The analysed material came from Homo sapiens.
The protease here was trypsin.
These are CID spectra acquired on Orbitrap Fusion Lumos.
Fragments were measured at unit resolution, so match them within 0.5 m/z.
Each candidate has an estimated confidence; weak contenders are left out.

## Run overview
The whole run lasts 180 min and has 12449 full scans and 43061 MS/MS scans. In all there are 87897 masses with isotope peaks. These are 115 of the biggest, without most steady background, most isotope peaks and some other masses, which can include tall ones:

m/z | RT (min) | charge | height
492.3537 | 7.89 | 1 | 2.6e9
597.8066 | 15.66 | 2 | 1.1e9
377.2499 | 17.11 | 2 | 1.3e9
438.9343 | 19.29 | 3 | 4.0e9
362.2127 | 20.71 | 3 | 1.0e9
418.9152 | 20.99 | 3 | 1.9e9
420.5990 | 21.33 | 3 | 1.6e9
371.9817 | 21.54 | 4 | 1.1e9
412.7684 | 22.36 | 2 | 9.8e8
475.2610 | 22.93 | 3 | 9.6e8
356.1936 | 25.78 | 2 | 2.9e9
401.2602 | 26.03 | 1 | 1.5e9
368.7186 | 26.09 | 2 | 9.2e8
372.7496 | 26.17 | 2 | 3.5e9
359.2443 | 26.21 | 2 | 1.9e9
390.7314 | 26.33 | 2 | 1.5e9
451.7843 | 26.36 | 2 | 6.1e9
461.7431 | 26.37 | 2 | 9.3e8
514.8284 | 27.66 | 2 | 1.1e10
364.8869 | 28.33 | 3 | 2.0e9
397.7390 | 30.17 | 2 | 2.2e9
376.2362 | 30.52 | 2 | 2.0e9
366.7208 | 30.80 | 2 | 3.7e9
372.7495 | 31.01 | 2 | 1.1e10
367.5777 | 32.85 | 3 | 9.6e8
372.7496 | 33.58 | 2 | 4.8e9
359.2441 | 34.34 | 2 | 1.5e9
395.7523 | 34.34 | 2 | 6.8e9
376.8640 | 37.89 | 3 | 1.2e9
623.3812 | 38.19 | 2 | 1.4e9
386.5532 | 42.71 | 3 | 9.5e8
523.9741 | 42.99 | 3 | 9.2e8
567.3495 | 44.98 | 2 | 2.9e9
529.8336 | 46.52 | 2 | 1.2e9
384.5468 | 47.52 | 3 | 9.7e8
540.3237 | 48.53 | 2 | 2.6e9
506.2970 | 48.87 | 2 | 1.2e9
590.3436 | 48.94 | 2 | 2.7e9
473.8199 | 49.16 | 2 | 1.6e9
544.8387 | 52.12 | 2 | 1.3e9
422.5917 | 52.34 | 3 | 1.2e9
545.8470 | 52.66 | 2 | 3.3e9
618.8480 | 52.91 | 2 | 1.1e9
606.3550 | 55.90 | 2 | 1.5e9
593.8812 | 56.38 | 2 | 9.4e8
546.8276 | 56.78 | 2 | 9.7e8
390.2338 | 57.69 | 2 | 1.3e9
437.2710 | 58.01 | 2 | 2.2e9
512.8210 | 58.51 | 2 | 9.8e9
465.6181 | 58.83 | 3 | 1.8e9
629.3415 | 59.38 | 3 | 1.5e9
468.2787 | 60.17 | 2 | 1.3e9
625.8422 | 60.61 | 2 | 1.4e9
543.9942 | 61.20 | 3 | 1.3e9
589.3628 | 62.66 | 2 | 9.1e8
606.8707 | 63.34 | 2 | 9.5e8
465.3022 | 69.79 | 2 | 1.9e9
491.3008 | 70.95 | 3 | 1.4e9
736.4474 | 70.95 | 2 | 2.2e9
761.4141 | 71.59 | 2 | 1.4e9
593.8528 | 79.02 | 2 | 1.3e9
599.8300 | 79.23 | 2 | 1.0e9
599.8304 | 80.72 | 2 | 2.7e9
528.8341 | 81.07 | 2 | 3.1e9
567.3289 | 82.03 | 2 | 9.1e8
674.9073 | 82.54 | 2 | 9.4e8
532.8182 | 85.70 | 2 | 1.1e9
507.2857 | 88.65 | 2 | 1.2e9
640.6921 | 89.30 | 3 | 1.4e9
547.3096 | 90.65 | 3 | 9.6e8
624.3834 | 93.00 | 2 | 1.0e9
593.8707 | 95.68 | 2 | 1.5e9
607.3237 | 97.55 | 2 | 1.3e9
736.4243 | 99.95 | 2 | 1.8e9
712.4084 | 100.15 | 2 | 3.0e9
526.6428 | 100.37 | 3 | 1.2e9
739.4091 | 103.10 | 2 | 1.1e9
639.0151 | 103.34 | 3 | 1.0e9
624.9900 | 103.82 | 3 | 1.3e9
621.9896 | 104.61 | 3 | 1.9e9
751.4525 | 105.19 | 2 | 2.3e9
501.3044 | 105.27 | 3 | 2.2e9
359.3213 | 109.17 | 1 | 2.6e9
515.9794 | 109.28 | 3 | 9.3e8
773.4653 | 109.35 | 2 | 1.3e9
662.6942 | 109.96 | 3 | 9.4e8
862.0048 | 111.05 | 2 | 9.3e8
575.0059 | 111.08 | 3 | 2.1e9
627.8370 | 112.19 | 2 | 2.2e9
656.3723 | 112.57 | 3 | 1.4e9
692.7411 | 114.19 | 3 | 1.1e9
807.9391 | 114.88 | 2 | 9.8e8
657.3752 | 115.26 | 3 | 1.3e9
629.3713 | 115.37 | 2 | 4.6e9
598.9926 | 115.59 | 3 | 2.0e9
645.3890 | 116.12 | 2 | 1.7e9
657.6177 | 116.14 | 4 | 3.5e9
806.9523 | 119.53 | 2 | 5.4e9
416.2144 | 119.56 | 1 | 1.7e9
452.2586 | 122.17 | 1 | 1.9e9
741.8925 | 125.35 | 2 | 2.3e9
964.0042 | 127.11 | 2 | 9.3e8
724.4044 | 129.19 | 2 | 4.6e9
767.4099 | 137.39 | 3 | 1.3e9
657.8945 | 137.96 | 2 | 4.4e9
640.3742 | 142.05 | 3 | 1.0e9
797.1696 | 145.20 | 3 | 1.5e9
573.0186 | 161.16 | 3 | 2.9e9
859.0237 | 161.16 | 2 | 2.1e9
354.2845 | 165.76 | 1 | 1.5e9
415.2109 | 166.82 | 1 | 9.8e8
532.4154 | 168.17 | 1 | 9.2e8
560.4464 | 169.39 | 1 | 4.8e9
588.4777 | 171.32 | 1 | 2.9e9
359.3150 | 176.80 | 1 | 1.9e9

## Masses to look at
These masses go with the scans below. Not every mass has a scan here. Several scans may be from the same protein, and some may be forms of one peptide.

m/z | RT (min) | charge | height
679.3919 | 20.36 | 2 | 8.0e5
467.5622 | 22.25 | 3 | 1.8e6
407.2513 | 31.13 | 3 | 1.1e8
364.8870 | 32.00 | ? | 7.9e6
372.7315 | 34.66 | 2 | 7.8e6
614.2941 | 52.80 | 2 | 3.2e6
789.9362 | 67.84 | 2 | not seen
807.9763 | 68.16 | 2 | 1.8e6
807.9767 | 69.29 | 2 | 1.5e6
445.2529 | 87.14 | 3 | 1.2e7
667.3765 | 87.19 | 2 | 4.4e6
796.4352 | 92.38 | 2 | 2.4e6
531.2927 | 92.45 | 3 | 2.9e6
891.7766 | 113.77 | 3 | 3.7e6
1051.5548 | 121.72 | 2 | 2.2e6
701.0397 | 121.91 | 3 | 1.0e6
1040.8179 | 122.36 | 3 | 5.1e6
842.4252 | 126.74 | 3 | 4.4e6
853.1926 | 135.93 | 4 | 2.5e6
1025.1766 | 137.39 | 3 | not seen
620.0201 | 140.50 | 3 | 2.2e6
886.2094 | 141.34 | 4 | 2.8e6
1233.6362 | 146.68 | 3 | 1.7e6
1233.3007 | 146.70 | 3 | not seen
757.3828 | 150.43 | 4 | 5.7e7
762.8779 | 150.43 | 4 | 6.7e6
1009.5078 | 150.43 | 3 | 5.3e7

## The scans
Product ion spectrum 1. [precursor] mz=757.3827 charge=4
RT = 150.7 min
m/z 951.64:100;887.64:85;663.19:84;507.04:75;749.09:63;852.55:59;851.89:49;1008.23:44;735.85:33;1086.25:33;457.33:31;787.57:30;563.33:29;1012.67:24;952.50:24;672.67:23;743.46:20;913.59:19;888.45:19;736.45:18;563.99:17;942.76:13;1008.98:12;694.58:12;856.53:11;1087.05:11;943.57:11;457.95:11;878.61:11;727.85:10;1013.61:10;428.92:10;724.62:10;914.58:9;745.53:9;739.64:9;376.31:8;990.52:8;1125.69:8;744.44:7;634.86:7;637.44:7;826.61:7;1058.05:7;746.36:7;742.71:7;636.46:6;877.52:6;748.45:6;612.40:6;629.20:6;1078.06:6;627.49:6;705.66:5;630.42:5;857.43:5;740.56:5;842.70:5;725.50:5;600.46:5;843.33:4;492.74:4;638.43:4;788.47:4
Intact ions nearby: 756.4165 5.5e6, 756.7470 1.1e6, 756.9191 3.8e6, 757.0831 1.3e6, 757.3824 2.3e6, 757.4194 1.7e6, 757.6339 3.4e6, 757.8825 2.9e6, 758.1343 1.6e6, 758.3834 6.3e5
Assignment: [+229.1629]-DPTSLLGVLQAEADSTSEGLEDAVHSR
ID confidence: strong, 90%
Not ruled out: -
Source protein: Inverted formin-2 (INF2, Q27J81)
Peak annotations: 507.04 -> b_8²⁺ | 600.46 -> y_11²⁺ | 612.40 -> b_4-H2O | 663.19 -> b_11²⁺ | 672.67 -> y_19³⁺ | 694.58 -> y_13²⁺ | 724.62 -> y_21³⁺ | 743.46 -> b_5 | 744.44 -> b_5 M+1 | 787.57 -> y_15²⁺ | 851.89 -> y_16²⁺ | 856.53 -> b_6 | 857.43 -> b_6 M+1 | 878.61 -> y_17-H2O²⁺ | 887.64 -> y_17²⁺ | 913.59 -> b_7 | 951.64 -> y_18²⁺ | 1008.23 -> y_19²⁺ | 1012.67 -> b_8 | 1013.61 -> b_8 M+1 | 1086.25 -> y_21²⁺ | 1125.69 -> b_9

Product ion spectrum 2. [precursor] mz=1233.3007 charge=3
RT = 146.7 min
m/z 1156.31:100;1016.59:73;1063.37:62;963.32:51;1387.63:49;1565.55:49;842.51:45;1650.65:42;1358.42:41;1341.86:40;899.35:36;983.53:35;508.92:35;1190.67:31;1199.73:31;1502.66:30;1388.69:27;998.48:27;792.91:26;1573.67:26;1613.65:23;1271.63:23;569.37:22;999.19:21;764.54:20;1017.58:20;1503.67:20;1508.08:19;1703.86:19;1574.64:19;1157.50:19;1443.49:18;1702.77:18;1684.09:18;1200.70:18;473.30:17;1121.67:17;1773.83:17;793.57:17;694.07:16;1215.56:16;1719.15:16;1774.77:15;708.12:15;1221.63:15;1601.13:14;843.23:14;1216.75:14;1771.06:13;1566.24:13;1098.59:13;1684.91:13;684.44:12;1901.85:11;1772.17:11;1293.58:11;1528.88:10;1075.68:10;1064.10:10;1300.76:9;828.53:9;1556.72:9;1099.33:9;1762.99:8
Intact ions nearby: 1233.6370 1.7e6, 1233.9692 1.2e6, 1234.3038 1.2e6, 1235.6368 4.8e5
Assignment: [+229.1629]-QDAK[+229.1629]DPTSLLGVLQAEADSTSEGLEDAVHSR
ID confidence: very strong, 99%
Not ruled out: -
Source protein: Inverted formin-2 (INF2, Q27J81)
Peak annotations: 473.30 -> b_2 | 508.92 -> b_5²⁺ | 569.37 -> y_5 | 684.44 -> y_6 | 708.12 -> b_9²⁺ | 764.54 -> b_10²⁺ | 792.91 -> b_11²⁺ | 842.51 -> b_12²⁺ | 899.35 -> b_13²⁺ | 963.32 -> b_14²⁺ | 983.53 -> y_9 | 998.48 -> b_15²⁺ or b_5-H2O | 1016.59 -> b_5 | 1017.58 -> b_5 M+1 | 1063.37 -> b_16²⁺ | 1098.59 -> b_17²⁺ | 1156.31 -> b_18²⁺ | 1293.58 -> b_21²⁺ or y_25²⁺ | 1300.76 -> y_12 | 1341.86 -> y_26²⁺ | 1358.42 -> b_22²⁺ | 1387.63 -> y_13 | 1388.69 -> y_13 M+1 | 1443.49 -> b_24²⁺ | 1502.66 -> y_14 | 1503.67 -> y_14 M+1 | 1508.08 -> b_25²⁺ | 1565.55 -> b_26²⁺ | 1573.67 -> y_15 | 1574.64 -> y_15 M+1 | 1601.13 -> b_27²⁺ | 1613.65 -> y_29²⁺ | 1650.65 -> b_28²⁺ | 1684.09 -> b_12 | 1684.91 -> b_12 M+1 | 1702.77 -> y_16 | 1703.86 -> y_16 M+1 | 1719.15 -> b_29²⁺ | 1773.83 -> y_17 | 1774.77 -> y_17 M+1 | 1901.85 -> y_18

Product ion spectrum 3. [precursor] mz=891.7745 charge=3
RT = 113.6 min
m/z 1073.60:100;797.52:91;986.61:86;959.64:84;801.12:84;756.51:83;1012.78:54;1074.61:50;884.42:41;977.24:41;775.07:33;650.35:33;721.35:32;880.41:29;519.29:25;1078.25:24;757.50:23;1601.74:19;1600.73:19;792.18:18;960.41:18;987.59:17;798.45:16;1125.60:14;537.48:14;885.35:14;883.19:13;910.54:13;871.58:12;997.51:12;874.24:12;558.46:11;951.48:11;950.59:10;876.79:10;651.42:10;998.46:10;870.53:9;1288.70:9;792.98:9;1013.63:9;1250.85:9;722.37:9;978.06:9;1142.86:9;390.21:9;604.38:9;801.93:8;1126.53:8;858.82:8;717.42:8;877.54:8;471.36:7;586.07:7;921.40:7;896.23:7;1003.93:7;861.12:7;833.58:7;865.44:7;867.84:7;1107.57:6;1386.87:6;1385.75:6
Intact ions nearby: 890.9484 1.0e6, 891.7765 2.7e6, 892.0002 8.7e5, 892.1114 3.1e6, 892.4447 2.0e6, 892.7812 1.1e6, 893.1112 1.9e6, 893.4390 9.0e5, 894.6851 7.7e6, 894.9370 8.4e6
Assignment: [+229.1629]-QLSPTPGYPSQYQLYAMENTR
ID confidence: very strong, 99%
Not ruled out: -
Source protein: Nuclear receptor corepressor 1 (NCOR1, O75376)
Peak annotations: 390.21 -> y_3 | 471.36 -> b_2 | 519.29 -> y_4 | 537.48 -> b_8²⁺ | 558.46 -> b_3 | 586.07 -> b_9²⁺ | 650.35 -> y_5 | 651.42 -> y_5 M+1 | 721.35 -> y_6 | 722.37 -> y_6 M+1 | 756.51 -> b_5 | 757.50 -> b_5 M+1 | 775.07 -> b_12²⁺ | 801.12 -> y_13²⁺ | 884.42 -> y_7 | 885.35 -> y_7 M+1 | 910.54 -> b_7 | 950.59 -> y_16-H2O²⁺ | 959.64 -> y_16²⁺ | 977.24 -> b_15²⁺ | 997.51 -> y_8 | 998.46 -> y_8 M+1 | 1012.78 -> b_16²⁺ | 1073.60 -> b_8 | 1074.61 -> b_8 M+1 | 1078.25 -> b_17²⁺ | 1107.57 -> y_9-H2O | 1125.60 -> y_9 | 1126.53 -> y_9 M+1 | 1142.86 -> b_18²⁺ | 1288.70 -> y_10 | 1385.75 -> b_11 | 1386.87 -> b_11 M+1 | 1600.73 -> y_13 | 1601.74 -> y_13 M+1

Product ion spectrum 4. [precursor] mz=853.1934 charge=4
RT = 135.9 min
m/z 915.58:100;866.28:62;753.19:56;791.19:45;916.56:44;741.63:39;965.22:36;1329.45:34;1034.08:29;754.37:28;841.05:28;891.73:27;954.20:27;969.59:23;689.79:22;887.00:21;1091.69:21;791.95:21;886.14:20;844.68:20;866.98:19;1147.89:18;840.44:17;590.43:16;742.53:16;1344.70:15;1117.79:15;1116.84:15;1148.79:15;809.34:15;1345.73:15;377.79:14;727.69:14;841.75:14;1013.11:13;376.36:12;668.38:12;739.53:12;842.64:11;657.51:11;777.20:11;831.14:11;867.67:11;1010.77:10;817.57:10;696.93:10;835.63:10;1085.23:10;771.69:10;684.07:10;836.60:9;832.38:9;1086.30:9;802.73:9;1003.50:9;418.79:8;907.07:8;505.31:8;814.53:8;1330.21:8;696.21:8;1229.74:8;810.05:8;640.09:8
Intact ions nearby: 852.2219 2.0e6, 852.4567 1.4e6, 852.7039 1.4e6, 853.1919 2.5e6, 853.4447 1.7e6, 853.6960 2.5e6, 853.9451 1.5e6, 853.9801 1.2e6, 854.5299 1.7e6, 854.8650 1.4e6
Assignment: [+229.1629]-AALAGGTTMIIDHVVPEPESSLTEAYEK[+229.1629] and a sodium ion in place of a proton (+21.982 Da), position not fixed by the fragments
ID confidence: strong, 90%
Not ruled out: -
Source protein: Dihydropyrimidinase-related protein 3 (DPYSL3, Q14195)
Peak annotations: 376.36 -> y_1 | 505.31 -> y_2 | 668.38 -> y_3 | 739.53 -> y_4 | 741.63 -> b_13²⁺ | 753.19 -> y_11²⁺ | 791.19 -> b_14²⁺ | 817.57 -> y_12²⁺ | 840.44 -> b_15²⁺ | 866.28 -> y_13²⁺ | 915.58 -> y_14²⁺ | 965.22 -> y_15²⁺ | 969.59 -> y_6 | 1003.50 -> b_9 | 1147.89 -> y_18²⁺ | 1229.74 -> b_11 | 1344.70 -> b_12 | 1345.73 -> b_12 M+1

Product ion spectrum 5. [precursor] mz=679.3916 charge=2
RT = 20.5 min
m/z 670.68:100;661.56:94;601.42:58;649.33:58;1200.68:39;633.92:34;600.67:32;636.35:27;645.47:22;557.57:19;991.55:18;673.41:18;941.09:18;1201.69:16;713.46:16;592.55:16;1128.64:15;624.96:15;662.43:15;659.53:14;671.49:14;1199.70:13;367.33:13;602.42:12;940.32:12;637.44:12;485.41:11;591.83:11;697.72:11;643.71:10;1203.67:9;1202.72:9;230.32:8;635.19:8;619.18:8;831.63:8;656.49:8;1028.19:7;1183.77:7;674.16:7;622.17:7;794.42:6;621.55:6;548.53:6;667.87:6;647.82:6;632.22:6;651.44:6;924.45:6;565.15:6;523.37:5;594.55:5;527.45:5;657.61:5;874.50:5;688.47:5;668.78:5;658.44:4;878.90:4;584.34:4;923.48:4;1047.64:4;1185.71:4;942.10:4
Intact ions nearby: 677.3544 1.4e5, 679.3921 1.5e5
Assignment: [+229.1629]-HC[+57.0215]GELK[+229.1629]R
ID confidence: strong, 90%
Not ruled out: -
Source protein: Tumor protein D54 (TPD52L2, O43399)
Peak annotations: 367.33 -> b_1 | 527.45 -> b_2 | 584.34 -> b_3 | 592.55 -> b_6²⁺ | 645.47 -> y_3 | 670.68 -> prec-H2O²⁺ | 713.46 -> b_4 | 831.63 -> y_5 | 991.55 -> y_6 | 1183.77 -> b_6

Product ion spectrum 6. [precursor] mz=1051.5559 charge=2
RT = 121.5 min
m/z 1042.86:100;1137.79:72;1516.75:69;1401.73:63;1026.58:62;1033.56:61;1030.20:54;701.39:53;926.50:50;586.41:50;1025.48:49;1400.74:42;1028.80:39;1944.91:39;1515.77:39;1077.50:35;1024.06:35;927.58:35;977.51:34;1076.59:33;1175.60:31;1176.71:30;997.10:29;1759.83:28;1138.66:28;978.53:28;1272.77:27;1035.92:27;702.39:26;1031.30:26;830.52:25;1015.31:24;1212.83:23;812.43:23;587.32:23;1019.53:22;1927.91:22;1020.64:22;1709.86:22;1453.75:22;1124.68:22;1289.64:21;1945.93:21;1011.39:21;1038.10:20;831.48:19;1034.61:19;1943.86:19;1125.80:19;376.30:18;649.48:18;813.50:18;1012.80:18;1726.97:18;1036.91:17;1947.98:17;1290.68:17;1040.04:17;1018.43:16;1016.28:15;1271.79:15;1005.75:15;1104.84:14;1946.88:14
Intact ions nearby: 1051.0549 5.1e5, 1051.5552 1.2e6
Assignment: [+229.1629]-IQDDEFVVNYC[+57.0215]LK[+229.1629] as its M+1 isotope
ID confidence: strong, 85%
Not ruled out: [+229.1629]-IQDDEFVVN[+0.9840]YC[+57.0215]LK[+229.1629], very weak, 10%
Either deamidation, or the instrument picked a heavier isotope.
Source protein: Kinetochore-associated protein 1 (KNTC1, P50748)
Peak annotations (top candidate): 376.30 -> y_1 | 586.41 -> b_3 | 587.32 -> b_3 M+1 | 649.48 -> y_3 | 701.39 -> b_4 | 702.39 -> b_4 M+1 | 812.43 -> y_4 or b_5-H2O | 830.52 -> b_5 | 926.50 -> y_5 | 927.58 -> y_5 M+1 | 977.51 -> b_6 | 1025.48 -> y_6 | 1042.86 -> prec-NH3²⁺ | 1076.59 -> b_7 | 1124.68 -> y_7 | 1125.80 -> y_7 M+1 | 1175.60 -> b_8 | 1271.79 -> y_8 | 1289.64 -> b_9 | 1290.68 -> b_9 M+1 | 1400.74 -> y_9 | 1515.77 -> y_10

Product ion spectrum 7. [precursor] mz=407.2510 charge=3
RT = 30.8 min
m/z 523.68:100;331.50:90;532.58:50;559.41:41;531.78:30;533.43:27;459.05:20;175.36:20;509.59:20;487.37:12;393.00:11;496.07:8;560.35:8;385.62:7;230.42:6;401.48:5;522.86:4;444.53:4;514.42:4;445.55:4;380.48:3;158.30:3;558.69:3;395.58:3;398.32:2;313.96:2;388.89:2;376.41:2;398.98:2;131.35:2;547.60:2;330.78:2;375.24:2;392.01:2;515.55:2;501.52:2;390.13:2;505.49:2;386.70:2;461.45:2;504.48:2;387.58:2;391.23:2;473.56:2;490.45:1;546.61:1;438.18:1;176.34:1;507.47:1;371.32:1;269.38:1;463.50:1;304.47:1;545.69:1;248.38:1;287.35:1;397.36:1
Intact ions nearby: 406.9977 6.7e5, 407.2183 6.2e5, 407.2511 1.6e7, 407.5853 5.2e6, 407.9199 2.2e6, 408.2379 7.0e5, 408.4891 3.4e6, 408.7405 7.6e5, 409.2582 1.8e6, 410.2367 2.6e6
Assignment: [+229.1629]-TRSTTLRR
ID confidence: very weak, 35%
Not ruled out: -
Source protein: Storkhead-box protein 2 (STOX2, Q9P2F5), if the peptide is right
Peak annotations: 175.36 -> y_1 | 331.50 -> y_2 or b_1 | 388.89 -> b_5²⁺ | 444.53 -> y_3 | 487.37 -> b_2 | 523.68 -> b_7²⁺

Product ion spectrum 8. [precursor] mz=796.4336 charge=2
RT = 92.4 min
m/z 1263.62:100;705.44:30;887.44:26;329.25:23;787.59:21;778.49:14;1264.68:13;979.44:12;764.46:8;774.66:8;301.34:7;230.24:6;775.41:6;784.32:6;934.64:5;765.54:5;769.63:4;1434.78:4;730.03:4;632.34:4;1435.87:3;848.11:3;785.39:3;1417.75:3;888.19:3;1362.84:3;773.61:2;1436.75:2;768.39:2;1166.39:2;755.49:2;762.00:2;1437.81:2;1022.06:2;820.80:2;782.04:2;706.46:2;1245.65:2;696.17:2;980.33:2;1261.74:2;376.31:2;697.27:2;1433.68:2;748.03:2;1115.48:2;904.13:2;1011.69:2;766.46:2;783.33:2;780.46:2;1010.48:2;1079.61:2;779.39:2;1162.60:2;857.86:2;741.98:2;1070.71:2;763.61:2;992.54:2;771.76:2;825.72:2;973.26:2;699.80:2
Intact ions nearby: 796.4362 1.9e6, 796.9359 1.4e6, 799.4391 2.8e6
Assignment: [+229.1629]-VPSSTADFQVGVR
ID confidence: very strong, 99%
Not ruled out: -
Source protein: 3'-5' exoribonuclease HELZ2 (HELZ2, Q9BYK8)
Peak annotations: 301.34 -> a_1 | 329.25 -> b_1 | 632.34 -> y_12²⁺ | 705.44 -> y_6 | 706.46 -> y_6 M+1 | 787.59 -> prec-H2O²⁺ | 887.44 -> b_7 | 1162.60 -> b_9 | 1263.62 -> y_12 | 1264.68 -> y_12 M+1 | 1417.75 -> b_12

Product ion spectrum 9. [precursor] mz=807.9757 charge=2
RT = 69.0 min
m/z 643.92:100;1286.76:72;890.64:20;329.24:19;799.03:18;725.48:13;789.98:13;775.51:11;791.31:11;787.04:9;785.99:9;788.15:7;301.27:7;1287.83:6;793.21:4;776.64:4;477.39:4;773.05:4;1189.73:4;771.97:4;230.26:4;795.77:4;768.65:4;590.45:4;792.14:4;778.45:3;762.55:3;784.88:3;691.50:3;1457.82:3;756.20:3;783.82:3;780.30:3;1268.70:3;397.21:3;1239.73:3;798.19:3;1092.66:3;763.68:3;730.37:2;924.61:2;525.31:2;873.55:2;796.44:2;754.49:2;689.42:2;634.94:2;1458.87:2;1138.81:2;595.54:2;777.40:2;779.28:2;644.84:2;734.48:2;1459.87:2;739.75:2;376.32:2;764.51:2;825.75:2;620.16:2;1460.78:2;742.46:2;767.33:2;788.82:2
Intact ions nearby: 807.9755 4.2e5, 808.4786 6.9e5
Assignment: [+229.1629]-VPPSDQATITK[+229.1629]
ID confidence: very strong, 99%
Not ruled out: -
Source protein: 3'-5' exoribonuclease HELZ2 (HELZ2, Q9BYK8)
Peak annotations: 301.27 -> a_1 | 329.24 -> b_1 | 376.32 -> y_1 | 477.39 -> y_2 | 590.45 -> y_3 | 634.94 -> y_10-H2O²⁺ | 643.92 -> y_10²⁺ | 691.50 -> y_4 | 725.48 -> b_5 | 762.55 -> y_5 | 799.03 -> prec-H2O²⁺ | 873.55 -> y_6-NH3 | 890.64 -> y_6 | 924.61 -> b_7 | 1092.66 -> y_8 | 1138.81 -> b_9 | 1189.73 -> y_9 | 1239.73 -> b_10 | 1268.70 -> y_10-H2O | 1286.76 -> y_10 | 1287.83 -> y_10 M+1

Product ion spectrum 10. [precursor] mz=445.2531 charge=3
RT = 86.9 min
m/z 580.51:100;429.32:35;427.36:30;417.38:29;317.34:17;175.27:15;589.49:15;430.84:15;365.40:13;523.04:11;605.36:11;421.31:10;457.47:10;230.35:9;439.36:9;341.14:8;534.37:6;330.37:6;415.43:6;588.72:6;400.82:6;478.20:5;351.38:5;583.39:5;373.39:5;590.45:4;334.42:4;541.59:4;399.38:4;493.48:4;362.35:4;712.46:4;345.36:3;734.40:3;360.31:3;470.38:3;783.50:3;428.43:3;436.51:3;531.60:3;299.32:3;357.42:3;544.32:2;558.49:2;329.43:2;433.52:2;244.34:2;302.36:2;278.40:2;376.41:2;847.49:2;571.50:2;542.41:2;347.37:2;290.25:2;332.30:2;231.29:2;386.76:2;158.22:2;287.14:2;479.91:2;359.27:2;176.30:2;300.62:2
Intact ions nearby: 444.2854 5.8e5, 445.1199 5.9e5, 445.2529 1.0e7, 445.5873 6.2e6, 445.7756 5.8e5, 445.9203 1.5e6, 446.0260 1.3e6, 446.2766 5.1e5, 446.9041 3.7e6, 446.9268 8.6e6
Assignment: [+229.1629]-RTIEALMDR
ID confidence: very strong, 99%
Not ruled out: -
Source protein: Small ribosomal subunit protein bS6m (MRPS6, P82932)
Peak annotations: 175.27 -> y_1 | 365.40 -> b_4²⁺ | 400.82 -> b_5²⁺ | 421.31 -> y_3 | 439.36 -> prec-H2O³⁺ | 457.47 -> b_6²⁺ | 470.38 -> b_2-NH3 | 523.04 -> b_7²⁺ | 534.37 -> y_4 | 580.51 -> b_8²⁺ | 605.36 -> y_5 | 734.40 -> y_6 | 847.49 -> y_7

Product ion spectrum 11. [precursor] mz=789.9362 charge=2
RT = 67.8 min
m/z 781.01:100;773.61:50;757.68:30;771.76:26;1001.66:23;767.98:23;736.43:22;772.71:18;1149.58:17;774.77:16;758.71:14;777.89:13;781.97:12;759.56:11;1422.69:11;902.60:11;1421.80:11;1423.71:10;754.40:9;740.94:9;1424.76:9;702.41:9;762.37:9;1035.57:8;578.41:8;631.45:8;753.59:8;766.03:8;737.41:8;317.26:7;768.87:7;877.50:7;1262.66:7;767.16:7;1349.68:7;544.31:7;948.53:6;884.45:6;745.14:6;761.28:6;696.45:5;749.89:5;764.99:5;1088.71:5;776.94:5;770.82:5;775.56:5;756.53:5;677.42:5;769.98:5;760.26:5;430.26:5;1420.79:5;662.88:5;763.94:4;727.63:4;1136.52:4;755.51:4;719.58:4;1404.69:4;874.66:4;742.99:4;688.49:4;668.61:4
Assignment: [+229.1629]-SINSASLVSTSQR
ID confidence: very strong, 99%
Not ruled out: -
Source protein: Zinc finger protein 845 (ZNF845, Q96IR2)
Peak annotations: 317.26 -> b_1 | 544.31 -> b_3 | 578.41 -> y_5 | 631.45 -> b_4 | 677.42 -> y_6 | 702.41 -> b_5 | 781.01 -> prec-H2O²⁺ | 874.66 -> a_7 | 877.50 -> y_8 | 884.45 -> b_7-H2O | 902.60 -> b_7 | 948.53 -> y_9 | 1001.66 -> b_8 | 1035.57 -> y_10 | 1088.71 -> b_9 | 1149.58 -> y_11 | 1262.66 -> y_12 | 1404.69 -> b_12

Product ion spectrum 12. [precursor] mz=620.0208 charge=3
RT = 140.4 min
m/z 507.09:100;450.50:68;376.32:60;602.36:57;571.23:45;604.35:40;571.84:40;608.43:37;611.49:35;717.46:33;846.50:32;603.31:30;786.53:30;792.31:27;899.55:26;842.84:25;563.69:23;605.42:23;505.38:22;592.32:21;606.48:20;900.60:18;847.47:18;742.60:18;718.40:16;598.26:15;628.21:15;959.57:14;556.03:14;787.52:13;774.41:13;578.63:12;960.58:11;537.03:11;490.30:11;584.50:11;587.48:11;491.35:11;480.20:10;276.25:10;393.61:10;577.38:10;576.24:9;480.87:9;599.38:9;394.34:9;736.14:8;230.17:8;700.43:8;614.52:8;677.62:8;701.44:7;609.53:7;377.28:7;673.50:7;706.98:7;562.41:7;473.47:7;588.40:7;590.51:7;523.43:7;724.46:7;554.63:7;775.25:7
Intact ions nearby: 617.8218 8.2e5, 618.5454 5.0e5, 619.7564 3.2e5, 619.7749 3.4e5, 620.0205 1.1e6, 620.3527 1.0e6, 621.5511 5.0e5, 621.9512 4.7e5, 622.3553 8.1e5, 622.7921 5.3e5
Assignment: [+229.1629]-ISDQLLLEINDVTR
ID confidence: very strong, 99%
Not ruled out: -
Source protein: Stomatin-like protein 1 (STOML1, Q9UBI4)
Peak annotations: 276.25 -> y_2 | 450.50 -> b_6²⁺ | 480.20 -> y_8²⁺ | 490.30 -> y_4 | 507.09 -> b_7²⁺ | 537.03 -> y_9²⁺ | 562.41 -> b_8-H2O²⁺ | 571.23 -> b_8²⁺ | 584.50 -> y_10-H2O²⁺ | 604.35 -> y_5 | 628.21 -> b_9²⁺ | 673.50 -> b_4 | 700.43 -> y_6-NH3 | 717.46 -> y_6 | 718.40 -> y_6 M+1 | 742.60 -> b_11²⁺ | 786.53 -> b_5 | 787.52 -> b_5 M+1 | 792.31 -> b_12²⁺ | 842.84 -> b_13²⁺ | 846.50 -> y_7 | 847.47 -> y_7 M+1 | 899.55 -> b_6 | 900.60 -> b_6 M+1 | 959.57 -> y_8

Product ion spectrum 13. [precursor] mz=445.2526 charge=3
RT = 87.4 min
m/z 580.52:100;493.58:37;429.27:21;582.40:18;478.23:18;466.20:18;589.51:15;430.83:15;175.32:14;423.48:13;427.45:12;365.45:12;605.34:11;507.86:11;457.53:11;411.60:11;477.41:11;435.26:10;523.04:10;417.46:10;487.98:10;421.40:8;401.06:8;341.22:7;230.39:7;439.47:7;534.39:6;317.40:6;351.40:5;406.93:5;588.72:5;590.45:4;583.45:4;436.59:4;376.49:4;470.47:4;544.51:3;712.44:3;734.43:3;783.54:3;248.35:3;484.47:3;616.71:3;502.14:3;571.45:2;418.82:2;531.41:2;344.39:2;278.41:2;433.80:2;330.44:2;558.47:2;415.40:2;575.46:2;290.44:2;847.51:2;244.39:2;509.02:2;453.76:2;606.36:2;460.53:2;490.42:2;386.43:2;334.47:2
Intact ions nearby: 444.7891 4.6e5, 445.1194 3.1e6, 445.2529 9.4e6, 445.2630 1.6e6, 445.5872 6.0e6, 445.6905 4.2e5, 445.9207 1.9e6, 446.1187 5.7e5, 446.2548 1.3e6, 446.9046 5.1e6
Same precursor as scan 10. Recurring here: scan 10's b_7²⁺, b_8²⁺, y_1, y_3, y_4, y_5, y_6 and y_7.
Assignment: [+229.1629]-RTIEALMDR
ID confidence: very strong, 99%
Not ruled out: -
Source protein: Small ribosomal subunit protein bS6m (MRPS6, P82932)
Peak annotations: 175.32 -> y_1 | 290.44 -> y_2 | 365.45 -> b_4²⁺ | 386.43 -> b_1 | 401.06 -> b_5²⁺ | 421.40 -> y_3 | 457.53 -> b_6²⁺ | 470.47 -> b_2-NH3 | 523.04 -> b_7²⁺ | 534.39 -> y_4 | 580.52 -> b_8²⁺ | 582.40 -> b_3-H2O | 605.34 -> y_5 | 606.36 -> y_5 M+1 | 734.43 -> y_6 | 847.51 -> y_7

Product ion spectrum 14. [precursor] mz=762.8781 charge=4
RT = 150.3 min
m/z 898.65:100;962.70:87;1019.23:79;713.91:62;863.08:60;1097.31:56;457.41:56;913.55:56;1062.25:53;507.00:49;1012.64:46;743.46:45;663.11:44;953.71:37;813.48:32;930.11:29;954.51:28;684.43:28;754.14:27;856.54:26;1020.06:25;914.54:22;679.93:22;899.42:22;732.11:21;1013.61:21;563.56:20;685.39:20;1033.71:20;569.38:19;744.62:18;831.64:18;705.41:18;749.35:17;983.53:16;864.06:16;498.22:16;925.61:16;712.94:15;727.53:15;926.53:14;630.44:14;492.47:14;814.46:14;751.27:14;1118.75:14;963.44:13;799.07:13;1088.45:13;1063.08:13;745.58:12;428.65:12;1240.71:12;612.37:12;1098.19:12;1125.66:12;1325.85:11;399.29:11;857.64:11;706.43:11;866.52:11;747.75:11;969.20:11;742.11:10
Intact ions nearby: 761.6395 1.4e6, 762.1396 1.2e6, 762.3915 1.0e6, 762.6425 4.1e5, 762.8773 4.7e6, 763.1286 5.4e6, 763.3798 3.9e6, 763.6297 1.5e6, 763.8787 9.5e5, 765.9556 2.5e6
Against scan 1, the neutral mass is about 21.98 Da heavier. Recurring here: scan 1's b_5, b_6, b_7, b_8, b_8²⁺, b_9 and b_11²⁺. Moved by the same mass, divided by the ion's charge: that scan's y_16²⁺ to 863.08, y_17²⁺ to 898.65, y_18²⁺ to 962.70, y_19²⁺ to 1019.23, y_21²⁺ to 1097.31.
Assignment: [+229.1629]-DPTSLLGVLQAEADSTSEGLEDAVHSR, carrying a sodium ion in place of a proton (+21.982 Da) at an undetermined site
ID confidence: strong, 90%
Not ruled out: -
Source protein: Inverted formin-2 (INF2, Q27J81)
Peak annotations: 399.29 -> y_3 | 457.41 -> b_7²⁺ or y_13-H2O³⁺ | 492.47 -> y_9²⁺ | 498.22 -> y_4 | 507.00 -> b_8²⁺ | 569.38 -> y_5 | 612.37 -> b_4-H2O | 630.44 -> b_4 | 663.11 -> b_11²⁺ | 684.43 -> y_6 | 743.46 -> b_5 | 744.62 -> b_5 M+1 | 754.14 -> b_13-H2O²⁺ or y_14-H2O²⁺ | 813.48 -> y_7 | 814.46 -> y_7 M+1 | 831.64 -> b_14²⁺ | 856.54 -> b_6 | 857.64 -> b_6 M+1 | 863.08 -> y_16²⁺ | 898.65 -> y_17²⁺ | 913.55 -> b_7 | 914.54 -> b_7 M+1 | 925.61 -> b_16²⁺ | 926.53 -> y_8 | 962.70 -> y_18²⁺ | 969.20 -> b_17²⁺ | 983.53 -> y_9 | 1012.64 -> b_8 | 1013.61 -> b_8 M+1 | 1019.23 -> y_19²⁺ | 1033.71 -> b_18²⁺ | 1062.25 -> b_19²⁺ | 1097.31 -> y_21²⁺ | 1118.75 -> b_20²⁺ | 1125.66 -> b_9 | 1240.71 -> b_22²⁺ | 1325.85 -> b_24²⁺

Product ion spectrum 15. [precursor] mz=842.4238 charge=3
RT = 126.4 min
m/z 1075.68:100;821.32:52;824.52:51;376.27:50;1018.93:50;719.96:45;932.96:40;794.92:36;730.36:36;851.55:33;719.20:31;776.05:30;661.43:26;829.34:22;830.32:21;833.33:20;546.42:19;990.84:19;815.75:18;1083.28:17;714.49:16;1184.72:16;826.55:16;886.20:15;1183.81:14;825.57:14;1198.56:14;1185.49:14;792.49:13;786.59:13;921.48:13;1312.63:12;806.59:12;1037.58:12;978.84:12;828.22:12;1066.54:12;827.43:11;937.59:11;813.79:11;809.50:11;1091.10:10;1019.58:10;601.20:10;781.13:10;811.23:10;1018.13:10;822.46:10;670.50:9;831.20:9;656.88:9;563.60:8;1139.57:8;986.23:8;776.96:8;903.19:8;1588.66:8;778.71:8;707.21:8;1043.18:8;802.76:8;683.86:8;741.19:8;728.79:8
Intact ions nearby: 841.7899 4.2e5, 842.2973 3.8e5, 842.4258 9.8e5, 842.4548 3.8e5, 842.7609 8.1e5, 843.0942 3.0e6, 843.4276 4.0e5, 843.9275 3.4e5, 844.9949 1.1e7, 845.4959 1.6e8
Assignment: [+229.1629]-SC[+57.0215]TTLENYNFELYDGLK[+229.1629]
ID confidence: very strong, 99%
Not ruled out: -
Source protein: Neuropilin-2 (NRP2, O60462)
Peak annotations: 376.27 -> y_1 | 546.42 -> y_3 | 656.88 -> b_9²⁺ | 661.43 -> y_4 | 730.36 -> b_10²⁺ | 792.49 -> b_5 | 794.92 -> b_11²⁺ | 802.76 -> y_11²⁺ | 806.59 -> y_5-H2O | 824.52 -> y_5 | 825.57 -> y_5 M+1 | 851.55 -> b_12²⁺ | 921.48 -> b_6 | 932.96 -> b_13²⁺ | 937.59 -> y_6 | 990.84 -> b_14²⁺ | 1018.93 -> b_15²⁺ | 1066.54 -> y_7 | 1075.68 -> b_16²⁺ | 1198.56 -> b_8 | 1312.63 -> b_9 | 1588.66 -> b_11

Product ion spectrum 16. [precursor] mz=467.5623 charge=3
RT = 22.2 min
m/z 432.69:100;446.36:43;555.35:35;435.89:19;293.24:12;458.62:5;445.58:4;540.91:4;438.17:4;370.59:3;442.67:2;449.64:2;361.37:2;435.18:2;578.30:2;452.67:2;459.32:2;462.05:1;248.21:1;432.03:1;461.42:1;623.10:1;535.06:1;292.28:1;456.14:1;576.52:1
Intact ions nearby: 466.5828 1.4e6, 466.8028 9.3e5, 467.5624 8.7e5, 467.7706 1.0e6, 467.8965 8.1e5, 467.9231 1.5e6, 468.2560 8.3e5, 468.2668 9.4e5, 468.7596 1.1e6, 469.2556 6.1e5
Assignment: no peptide assigned

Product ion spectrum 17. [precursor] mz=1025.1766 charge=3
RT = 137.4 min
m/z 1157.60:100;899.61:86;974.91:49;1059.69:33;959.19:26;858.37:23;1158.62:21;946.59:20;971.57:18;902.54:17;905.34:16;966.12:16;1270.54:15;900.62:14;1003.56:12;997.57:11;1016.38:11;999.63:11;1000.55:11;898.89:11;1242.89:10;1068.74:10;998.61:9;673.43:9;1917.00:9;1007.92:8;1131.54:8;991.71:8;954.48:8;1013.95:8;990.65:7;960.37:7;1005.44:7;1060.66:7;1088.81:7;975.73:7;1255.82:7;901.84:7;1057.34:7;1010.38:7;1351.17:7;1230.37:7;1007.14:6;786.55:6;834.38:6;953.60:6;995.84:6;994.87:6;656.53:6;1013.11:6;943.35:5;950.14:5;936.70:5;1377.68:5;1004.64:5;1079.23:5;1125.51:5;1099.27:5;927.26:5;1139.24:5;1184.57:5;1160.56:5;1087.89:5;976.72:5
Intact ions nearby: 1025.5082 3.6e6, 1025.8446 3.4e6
Assignment: [+229.1629]-GTSVVLIC[+57.0215]PQDGM[+15.9949]EAIPNPFIQQQDA
ID confidence: strong, 90%
Not ruled out: -
Source protein: U6 snRNA-associated Sm-like protein LSm7 (LSM7, Q9UK45)
Peak annotations: 673.43 -> b_5 | 786.55 -> b_6 | 899.61 -> b_7 | 900.62 -> b_7 M+1 | 902.54 -> b_15²⁺ | 946.59 -> y_8 | 950.14 -> b_16-H2O²⁺ | 959.19 -> b_16²⁺ | 1007.92 -> b_17²⁺ | 1059.69 -> b_8 | 1157.60 -> y_10 | 1158.62 -> y_10 M+1 | 1270.54 -> y_11 | 1917.00 -> b_16

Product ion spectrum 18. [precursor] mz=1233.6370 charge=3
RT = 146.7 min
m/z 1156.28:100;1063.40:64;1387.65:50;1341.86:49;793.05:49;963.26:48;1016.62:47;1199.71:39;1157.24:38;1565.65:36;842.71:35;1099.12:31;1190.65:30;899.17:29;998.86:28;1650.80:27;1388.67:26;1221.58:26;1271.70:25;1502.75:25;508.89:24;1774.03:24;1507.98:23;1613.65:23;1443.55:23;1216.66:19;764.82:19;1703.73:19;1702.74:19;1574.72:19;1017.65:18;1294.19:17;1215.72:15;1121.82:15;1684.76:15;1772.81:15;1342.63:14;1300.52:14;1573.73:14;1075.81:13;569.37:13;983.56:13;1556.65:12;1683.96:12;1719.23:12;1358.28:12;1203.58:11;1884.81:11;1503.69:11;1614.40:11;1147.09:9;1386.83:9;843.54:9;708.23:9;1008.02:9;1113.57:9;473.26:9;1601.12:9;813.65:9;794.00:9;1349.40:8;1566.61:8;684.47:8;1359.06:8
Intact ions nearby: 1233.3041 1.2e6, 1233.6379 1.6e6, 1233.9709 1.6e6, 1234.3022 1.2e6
Assignment: [+229.1629]-QDAK[+229.1629]DPTSLLGVLQAEADSTSEGLEDAVHSR as its M+1 isotope
ID confidence: very strong, 98%
Not ruled out: -
Source protein: Inverted formin-2 (INF2, Q27J81)
Peak annotations: 473.26 -> b_2 | 508.89 -> b_5²⁺ | 569.37 -> y_5 | 684.47 -> y_6 | 708.23 -> b_9²⁺ | 764.82 -> b_10²⁺ | 793.05 -> b_11²⁺ | 813.65 -> y_7 | 842.71 -> b_12²⁺ | 899.17 -> b_13²⁺ | 963.26 -> b_14²⁺ | 983.56 -> y_9 | 998.86 -> b_15²⁺ | 1008.02 -> y_19²⁺ | 1016.62 -> b_5 | 1017.65 -> b_5 M+1 | 1063.40 -> b_16²⁺ | 1113.57 -> b_6 | 1156.28 -> b_18²⁺ | 1199.71 -> y_11 or b_19²⁺ | 1300.52 -> y_12 | 1341.86 -> y_26²⁺ | 1349.40 -> b_22-H2O²⁺ | 1358.28 -> b_22²⁺ | 1386.83 -> b_23²⁺ or a_9 | 1387.65 -> y_13 | 1388.67 -> y_13 M+1 | 1443.55 -> b_24²⁺ | 1502.75 -> y_14 | 1503.69 -> y_14 M+1 | 1507.98 -> b_25²⁺ | 1565.65 -> b_26²⁺ | 1573.73 -> y_15 | 1601.12 -> b_27²⁺ | 1613.65 -> y_29²⁺ | 1650.80 -> b_28²⁺ | 1683.96 -> b_12 | 1702.74 -> y_16 | 1703.73 -> y_16 M+1 | 1719.23 -> b_29²⁺ | 1774.03 -> y_17

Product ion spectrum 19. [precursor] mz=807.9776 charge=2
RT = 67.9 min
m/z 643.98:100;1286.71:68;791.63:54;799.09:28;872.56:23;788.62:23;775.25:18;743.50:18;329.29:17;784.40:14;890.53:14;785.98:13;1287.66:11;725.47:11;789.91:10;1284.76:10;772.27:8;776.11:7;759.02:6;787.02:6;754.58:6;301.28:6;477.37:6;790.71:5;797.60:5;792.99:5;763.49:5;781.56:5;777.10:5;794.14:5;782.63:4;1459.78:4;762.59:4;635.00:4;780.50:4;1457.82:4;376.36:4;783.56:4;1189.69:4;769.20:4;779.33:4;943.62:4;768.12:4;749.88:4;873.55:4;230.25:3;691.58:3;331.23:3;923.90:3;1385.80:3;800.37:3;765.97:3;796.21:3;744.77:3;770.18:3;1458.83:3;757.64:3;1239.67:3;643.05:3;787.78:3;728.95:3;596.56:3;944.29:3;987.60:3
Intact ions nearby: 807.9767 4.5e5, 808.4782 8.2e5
The same precursor as scan 9. The peaks in common include scan 9's y_1, y_2, y_4, y_5, y_6, y_9, y_10 and y_10²⁺.
Assignment: [+229.1629]-VPPSDQATITK[+229.1629]
ID confidence: very strong, 99%
Not ruled out: -
Source protein: 3'-5' exoribonuclease HELZ2 (HELZ2, Q9BYK8)
Peak annotations: 301.28 -> a_1 | 329.29 -> b_1 | 376.36 -> y_1 | 477.37 -> y_2 | 643.98 -> y_10²⁺ | 691.58 -> y_4 | 725.47 -> b_5 | 762.59 -> y_5 | 799.09 -> prec-H2O²⁺ | 872.56 -> y_6-H2O | 890.53 -> y_6 | 987.60 -> y_7-H2O | 1189.69 -> y_9 | 1239.67 -> b_10 | 1286.71 -> y_10 | 1287.66 -> y_10 M+1

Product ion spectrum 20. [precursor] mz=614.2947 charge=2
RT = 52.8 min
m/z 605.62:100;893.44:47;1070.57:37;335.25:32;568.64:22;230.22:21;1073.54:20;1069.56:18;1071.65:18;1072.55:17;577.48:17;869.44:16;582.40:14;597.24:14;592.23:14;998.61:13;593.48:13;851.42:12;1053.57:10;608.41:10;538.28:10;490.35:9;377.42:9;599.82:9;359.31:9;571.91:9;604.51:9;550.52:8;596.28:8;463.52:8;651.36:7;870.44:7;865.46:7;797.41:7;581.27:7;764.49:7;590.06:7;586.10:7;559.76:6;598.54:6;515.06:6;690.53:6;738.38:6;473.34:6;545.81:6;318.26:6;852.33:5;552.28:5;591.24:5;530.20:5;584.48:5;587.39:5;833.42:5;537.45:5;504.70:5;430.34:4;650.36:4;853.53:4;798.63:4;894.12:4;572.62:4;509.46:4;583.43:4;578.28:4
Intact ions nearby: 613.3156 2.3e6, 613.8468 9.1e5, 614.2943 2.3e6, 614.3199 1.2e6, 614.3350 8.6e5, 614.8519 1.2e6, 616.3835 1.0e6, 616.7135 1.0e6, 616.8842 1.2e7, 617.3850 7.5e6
Assignment: [+229.1629]-FIC[+57.0215]NEC[+57.0215]R
ID confidence: very strong, 98%
Not ruled out: -
Source protein: Histone-lysine N-methyltransferase, H3 lysine-36 specific (NSD1, Q96L73)
Peak annotations: 318.26 -> y_2-NH3 | 335.25 -> y_2 | 377.42 -> b_1 | 490.35 -> b_2 | 605.62 -> prec-H2O²⁺ | 650.36 -> b_3 | 738.38 -> y_5 | 764.49 -> b_4 | 833.42 -> y_6-H2O | 851.42 -> y_6 | 852.33 -> y_6 M+1 | 893.44 -> b_5 | 1053.57 -> b_6

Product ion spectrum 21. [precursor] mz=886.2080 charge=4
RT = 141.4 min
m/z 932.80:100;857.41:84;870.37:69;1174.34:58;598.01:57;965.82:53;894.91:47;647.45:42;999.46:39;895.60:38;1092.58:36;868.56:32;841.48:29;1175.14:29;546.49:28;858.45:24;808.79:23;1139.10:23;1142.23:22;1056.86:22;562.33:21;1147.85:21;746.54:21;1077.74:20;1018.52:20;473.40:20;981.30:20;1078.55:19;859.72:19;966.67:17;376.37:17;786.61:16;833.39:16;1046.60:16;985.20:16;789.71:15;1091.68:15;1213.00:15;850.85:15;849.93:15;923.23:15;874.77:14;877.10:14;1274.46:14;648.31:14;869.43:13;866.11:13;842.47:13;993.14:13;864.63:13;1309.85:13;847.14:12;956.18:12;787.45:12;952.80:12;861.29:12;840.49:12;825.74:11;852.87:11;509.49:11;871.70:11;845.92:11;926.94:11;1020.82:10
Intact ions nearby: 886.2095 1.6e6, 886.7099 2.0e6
Assignment: no peptide assigned

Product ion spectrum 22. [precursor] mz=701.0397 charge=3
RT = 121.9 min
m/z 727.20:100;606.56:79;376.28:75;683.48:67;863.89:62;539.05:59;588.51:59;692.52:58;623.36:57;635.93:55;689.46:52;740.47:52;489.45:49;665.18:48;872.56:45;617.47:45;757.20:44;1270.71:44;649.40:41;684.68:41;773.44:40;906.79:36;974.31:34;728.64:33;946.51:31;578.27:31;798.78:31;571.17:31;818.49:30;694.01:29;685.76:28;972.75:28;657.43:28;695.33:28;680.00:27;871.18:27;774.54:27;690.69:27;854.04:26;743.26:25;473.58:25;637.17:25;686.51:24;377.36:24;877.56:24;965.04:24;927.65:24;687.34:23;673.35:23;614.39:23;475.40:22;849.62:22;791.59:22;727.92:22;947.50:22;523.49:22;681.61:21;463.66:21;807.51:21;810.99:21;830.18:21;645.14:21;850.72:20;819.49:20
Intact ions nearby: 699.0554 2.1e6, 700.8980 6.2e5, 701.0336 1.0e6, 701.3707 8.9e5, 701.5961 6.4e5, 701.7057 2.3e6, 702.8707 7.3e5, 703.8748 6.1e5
Assignment: [+229.1629]-IQDDEFVVNYC[+57.0215]LK[+229.1629]
ID confidence: strong, 90%
Not ruled out: -
Source protein: Kinetochore-associated protein 1 (KNTC1, P50748)
Peak annotations: 376.28 -> y_1 | 377.36 -> y_1 M+1 | 489.45 -> y_2 or b_6²⁺ | 539.05 -> b_7²⁺ | 588.51 -> b_8²⁺ | 649.40 -> y_3 | 673.35 -> a_4 | 695.33 -> prec-H2O³⁺ | 727.20 -> b_10²⁺ | 863.89 -> b_12²⁺

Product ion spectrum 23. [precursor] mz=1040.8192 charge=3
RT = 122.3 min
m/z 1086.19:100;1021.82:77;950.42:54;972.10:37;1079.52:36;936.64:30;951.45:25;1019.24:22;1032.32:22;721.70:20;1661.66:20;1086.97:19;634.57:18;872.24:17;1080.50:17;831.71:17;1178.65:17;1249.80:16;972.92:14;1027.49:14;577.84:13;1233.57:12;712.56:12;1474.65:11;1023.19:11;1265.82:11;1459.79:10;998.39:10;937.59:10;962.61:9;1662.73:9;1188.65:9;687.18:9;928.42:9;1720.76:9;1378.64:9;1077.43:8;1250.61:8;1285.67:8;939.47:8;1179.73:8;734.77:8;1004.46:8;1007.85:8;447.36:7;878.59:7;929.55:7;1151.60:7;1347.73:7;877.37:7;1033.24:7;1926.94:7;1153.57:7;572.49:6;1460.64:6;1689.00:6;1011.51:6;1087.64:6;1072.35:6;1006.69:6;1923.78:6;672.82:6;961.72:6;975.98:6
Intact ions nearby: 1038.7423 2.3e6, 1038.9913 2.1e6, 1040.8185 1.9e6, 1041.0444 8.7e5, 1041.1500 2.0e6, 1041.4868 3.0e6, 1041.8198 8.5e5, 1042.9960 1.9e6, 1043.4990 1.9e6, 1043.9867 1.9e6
Assignment: [+229.1629]-EHNSMWASLSSPDAEAVEPDFSSIER
ID confidence: strong, 90%
Not ruled out: -
Source protein: Inverted formin-2 (INF2, Q27J81)
Peak annotations: 687.18 -> b_10²⁺ | 831.71 -> y_15²⁺ | 872.24 -> b_14²⁺ | 936.64 -> b_15²⁺ | 950.42 -> y_8 | 951.45 -> y_8 M+1 | 972.10 -> b_16²⁺ | 1021.82 -> b_17²⁺ | 1077.43 -> b_18-H2O²⁺ or b_18-NH3²⁺ | 1079.52 -> y_9 | 1080.50 -> y_9 M+1 | 1086.19 -> b_18²⁺ | 1178.65 -> y_10 | 1179.73 -> y_10 M+1 | 1249.80 -> y_11 | 1250.61 -> y_11 M+1 | 1265.82 -> b_21²⁺ | 1285.67 -> b_9 | 1378.64 -> y_12 | 1459.79 -> b_11 | 1460.64 -> b_11 M+1 | 1661.66 -> y_15 | 1662.73 -> y_15 M+1

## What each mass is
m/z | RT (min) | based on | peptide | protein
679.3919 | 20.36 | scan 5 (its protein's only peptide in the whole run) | [+229.1629]-HC[+57.0215]GELK[+229.1629]R | TPD52L2 (rests on one peptide)
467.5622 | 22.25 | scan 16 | unassigned | -
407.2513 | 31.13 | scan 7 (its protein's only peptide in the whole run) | [+229.1629]-TRSTTLRR (only a guess) | STOX2, if the peptide is right (rests on one peptide)
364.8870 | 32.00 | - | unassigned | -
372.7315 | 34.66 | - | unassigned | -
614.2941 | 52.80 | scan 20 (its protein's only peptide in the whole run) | [+229.1629]-FIC[+57.0215]NEC[+57.0215]R | NSD1 (rests on one peptide)
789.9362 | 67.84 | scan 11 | [+229.1629]-SINSASLVSTSQR | ZNF845
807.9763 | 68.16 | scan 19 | [+229.1629]-VPPSDQATITK[+229.1629] | HELZ2
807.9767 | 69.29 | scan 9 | [+229.1629]-VPPSDQATITK[+229.1629] | HELZ2
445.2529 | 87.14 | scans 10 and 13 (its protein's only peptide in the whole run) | [+229.1629]-RTIEALMDR | MRPS6 (rests on one peptide)
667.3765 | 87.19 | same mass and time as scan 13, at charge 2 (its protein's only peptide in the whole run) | [+229.1629]-RTIEALMDR | MRPS6 (rests on one peptide)
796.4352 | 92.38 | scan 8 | [+229.1629]-VPSSTADFQVGVR | HELZ2
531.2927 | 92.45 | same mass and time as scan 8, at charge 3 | [+229.1629]-VPSSTADFQVGVR | HELZ2
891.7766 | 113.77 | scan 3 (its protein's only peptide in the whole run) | [+229.1629]-QLSPTPGYPSQYQLYAMENTR | NCOR1 (rests on one peptide)
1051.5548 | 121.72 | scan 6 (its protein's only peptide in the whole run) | [+229.1629]-IQDDEFVVNYC[+57.0215]LK[+229.1629] as its M+1 isotope | KNTC1 (rests on one peptide)
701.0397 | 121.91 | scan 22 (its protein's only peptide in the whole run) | [+229.1629]-IQDDEFVVNYC[+57.0215]LK[+229.1629] | KNTC1 (rests on one peptide)
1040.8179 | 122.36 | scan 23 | [+229.1629]-EHNSMWASLSSPDAEAVEPDFSSIER | INF2
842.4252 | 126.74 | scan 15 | [+229.1629]-SC[+57.0215]TTLENYNFELYDGLK[+229.1629] | NRP2
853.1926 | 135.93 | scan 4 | [+229.1629]-AALAGGTTMIIDHVVPEPESSLTEAYEK[+229.1629] with a sodium ion in place of a proton (+21.982 Da) (unlocalised) | DPYSL3
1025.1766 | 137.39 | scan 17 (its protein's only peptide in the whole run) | [+229.1629]-GTSVVLIC[+57.0215]PQDGM[+15.9949]EAIPNPFIQQQDA | LSM7 (rests on one peptide)
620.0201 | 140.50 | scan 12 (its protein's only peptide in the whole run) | [+229.1629]-ISDQLLLEINDVTR | STOML1 (rests on one peptide)
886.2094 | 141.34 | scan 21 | unassigned | -
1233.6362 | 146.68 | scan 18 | [+229.1629]-QDAK[+229.1629]DPTSLLGVLQAEADSTSEGLEDAVHSR as its M+1 isotope | INF2
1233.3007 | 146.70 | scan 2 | [+229.1629]-QDAK[+229.1629]DPTSLLGVLQAEADSTSEGLEDAVHSR | INF2
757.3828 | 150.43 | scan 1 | [+229.1629]-DPTSLLGVLQAEADSTSEGLEDAVHSR | INF2
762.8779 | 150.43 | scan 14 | [+229.1629]-DPTSLLGVLQAEADSTSEGLEDAVHSR plus a sodium ion in place of a proton (+21.982 Da), site not determined | INF2
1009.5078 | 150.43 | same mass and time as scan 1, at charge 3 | [+229.1629]-DPTSLLGVLQAEADSTSEGLEDAVHSR | INF2

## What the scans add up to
- Scans 1, 2, 14, 18 and 23: 3 peptides of Inverted formin-2 (INF2, Q27J81). These scans cover residues 579-604 and 1129-1159 of its 1249 residues.
- Scans 8, 9 and 19: 2 peptides of 3'-5' exoribonuclease HELZ2 (HELZ2, Q9BYK8). These scans cover residues 475-487 and 1555-1565 of its 2896 residues.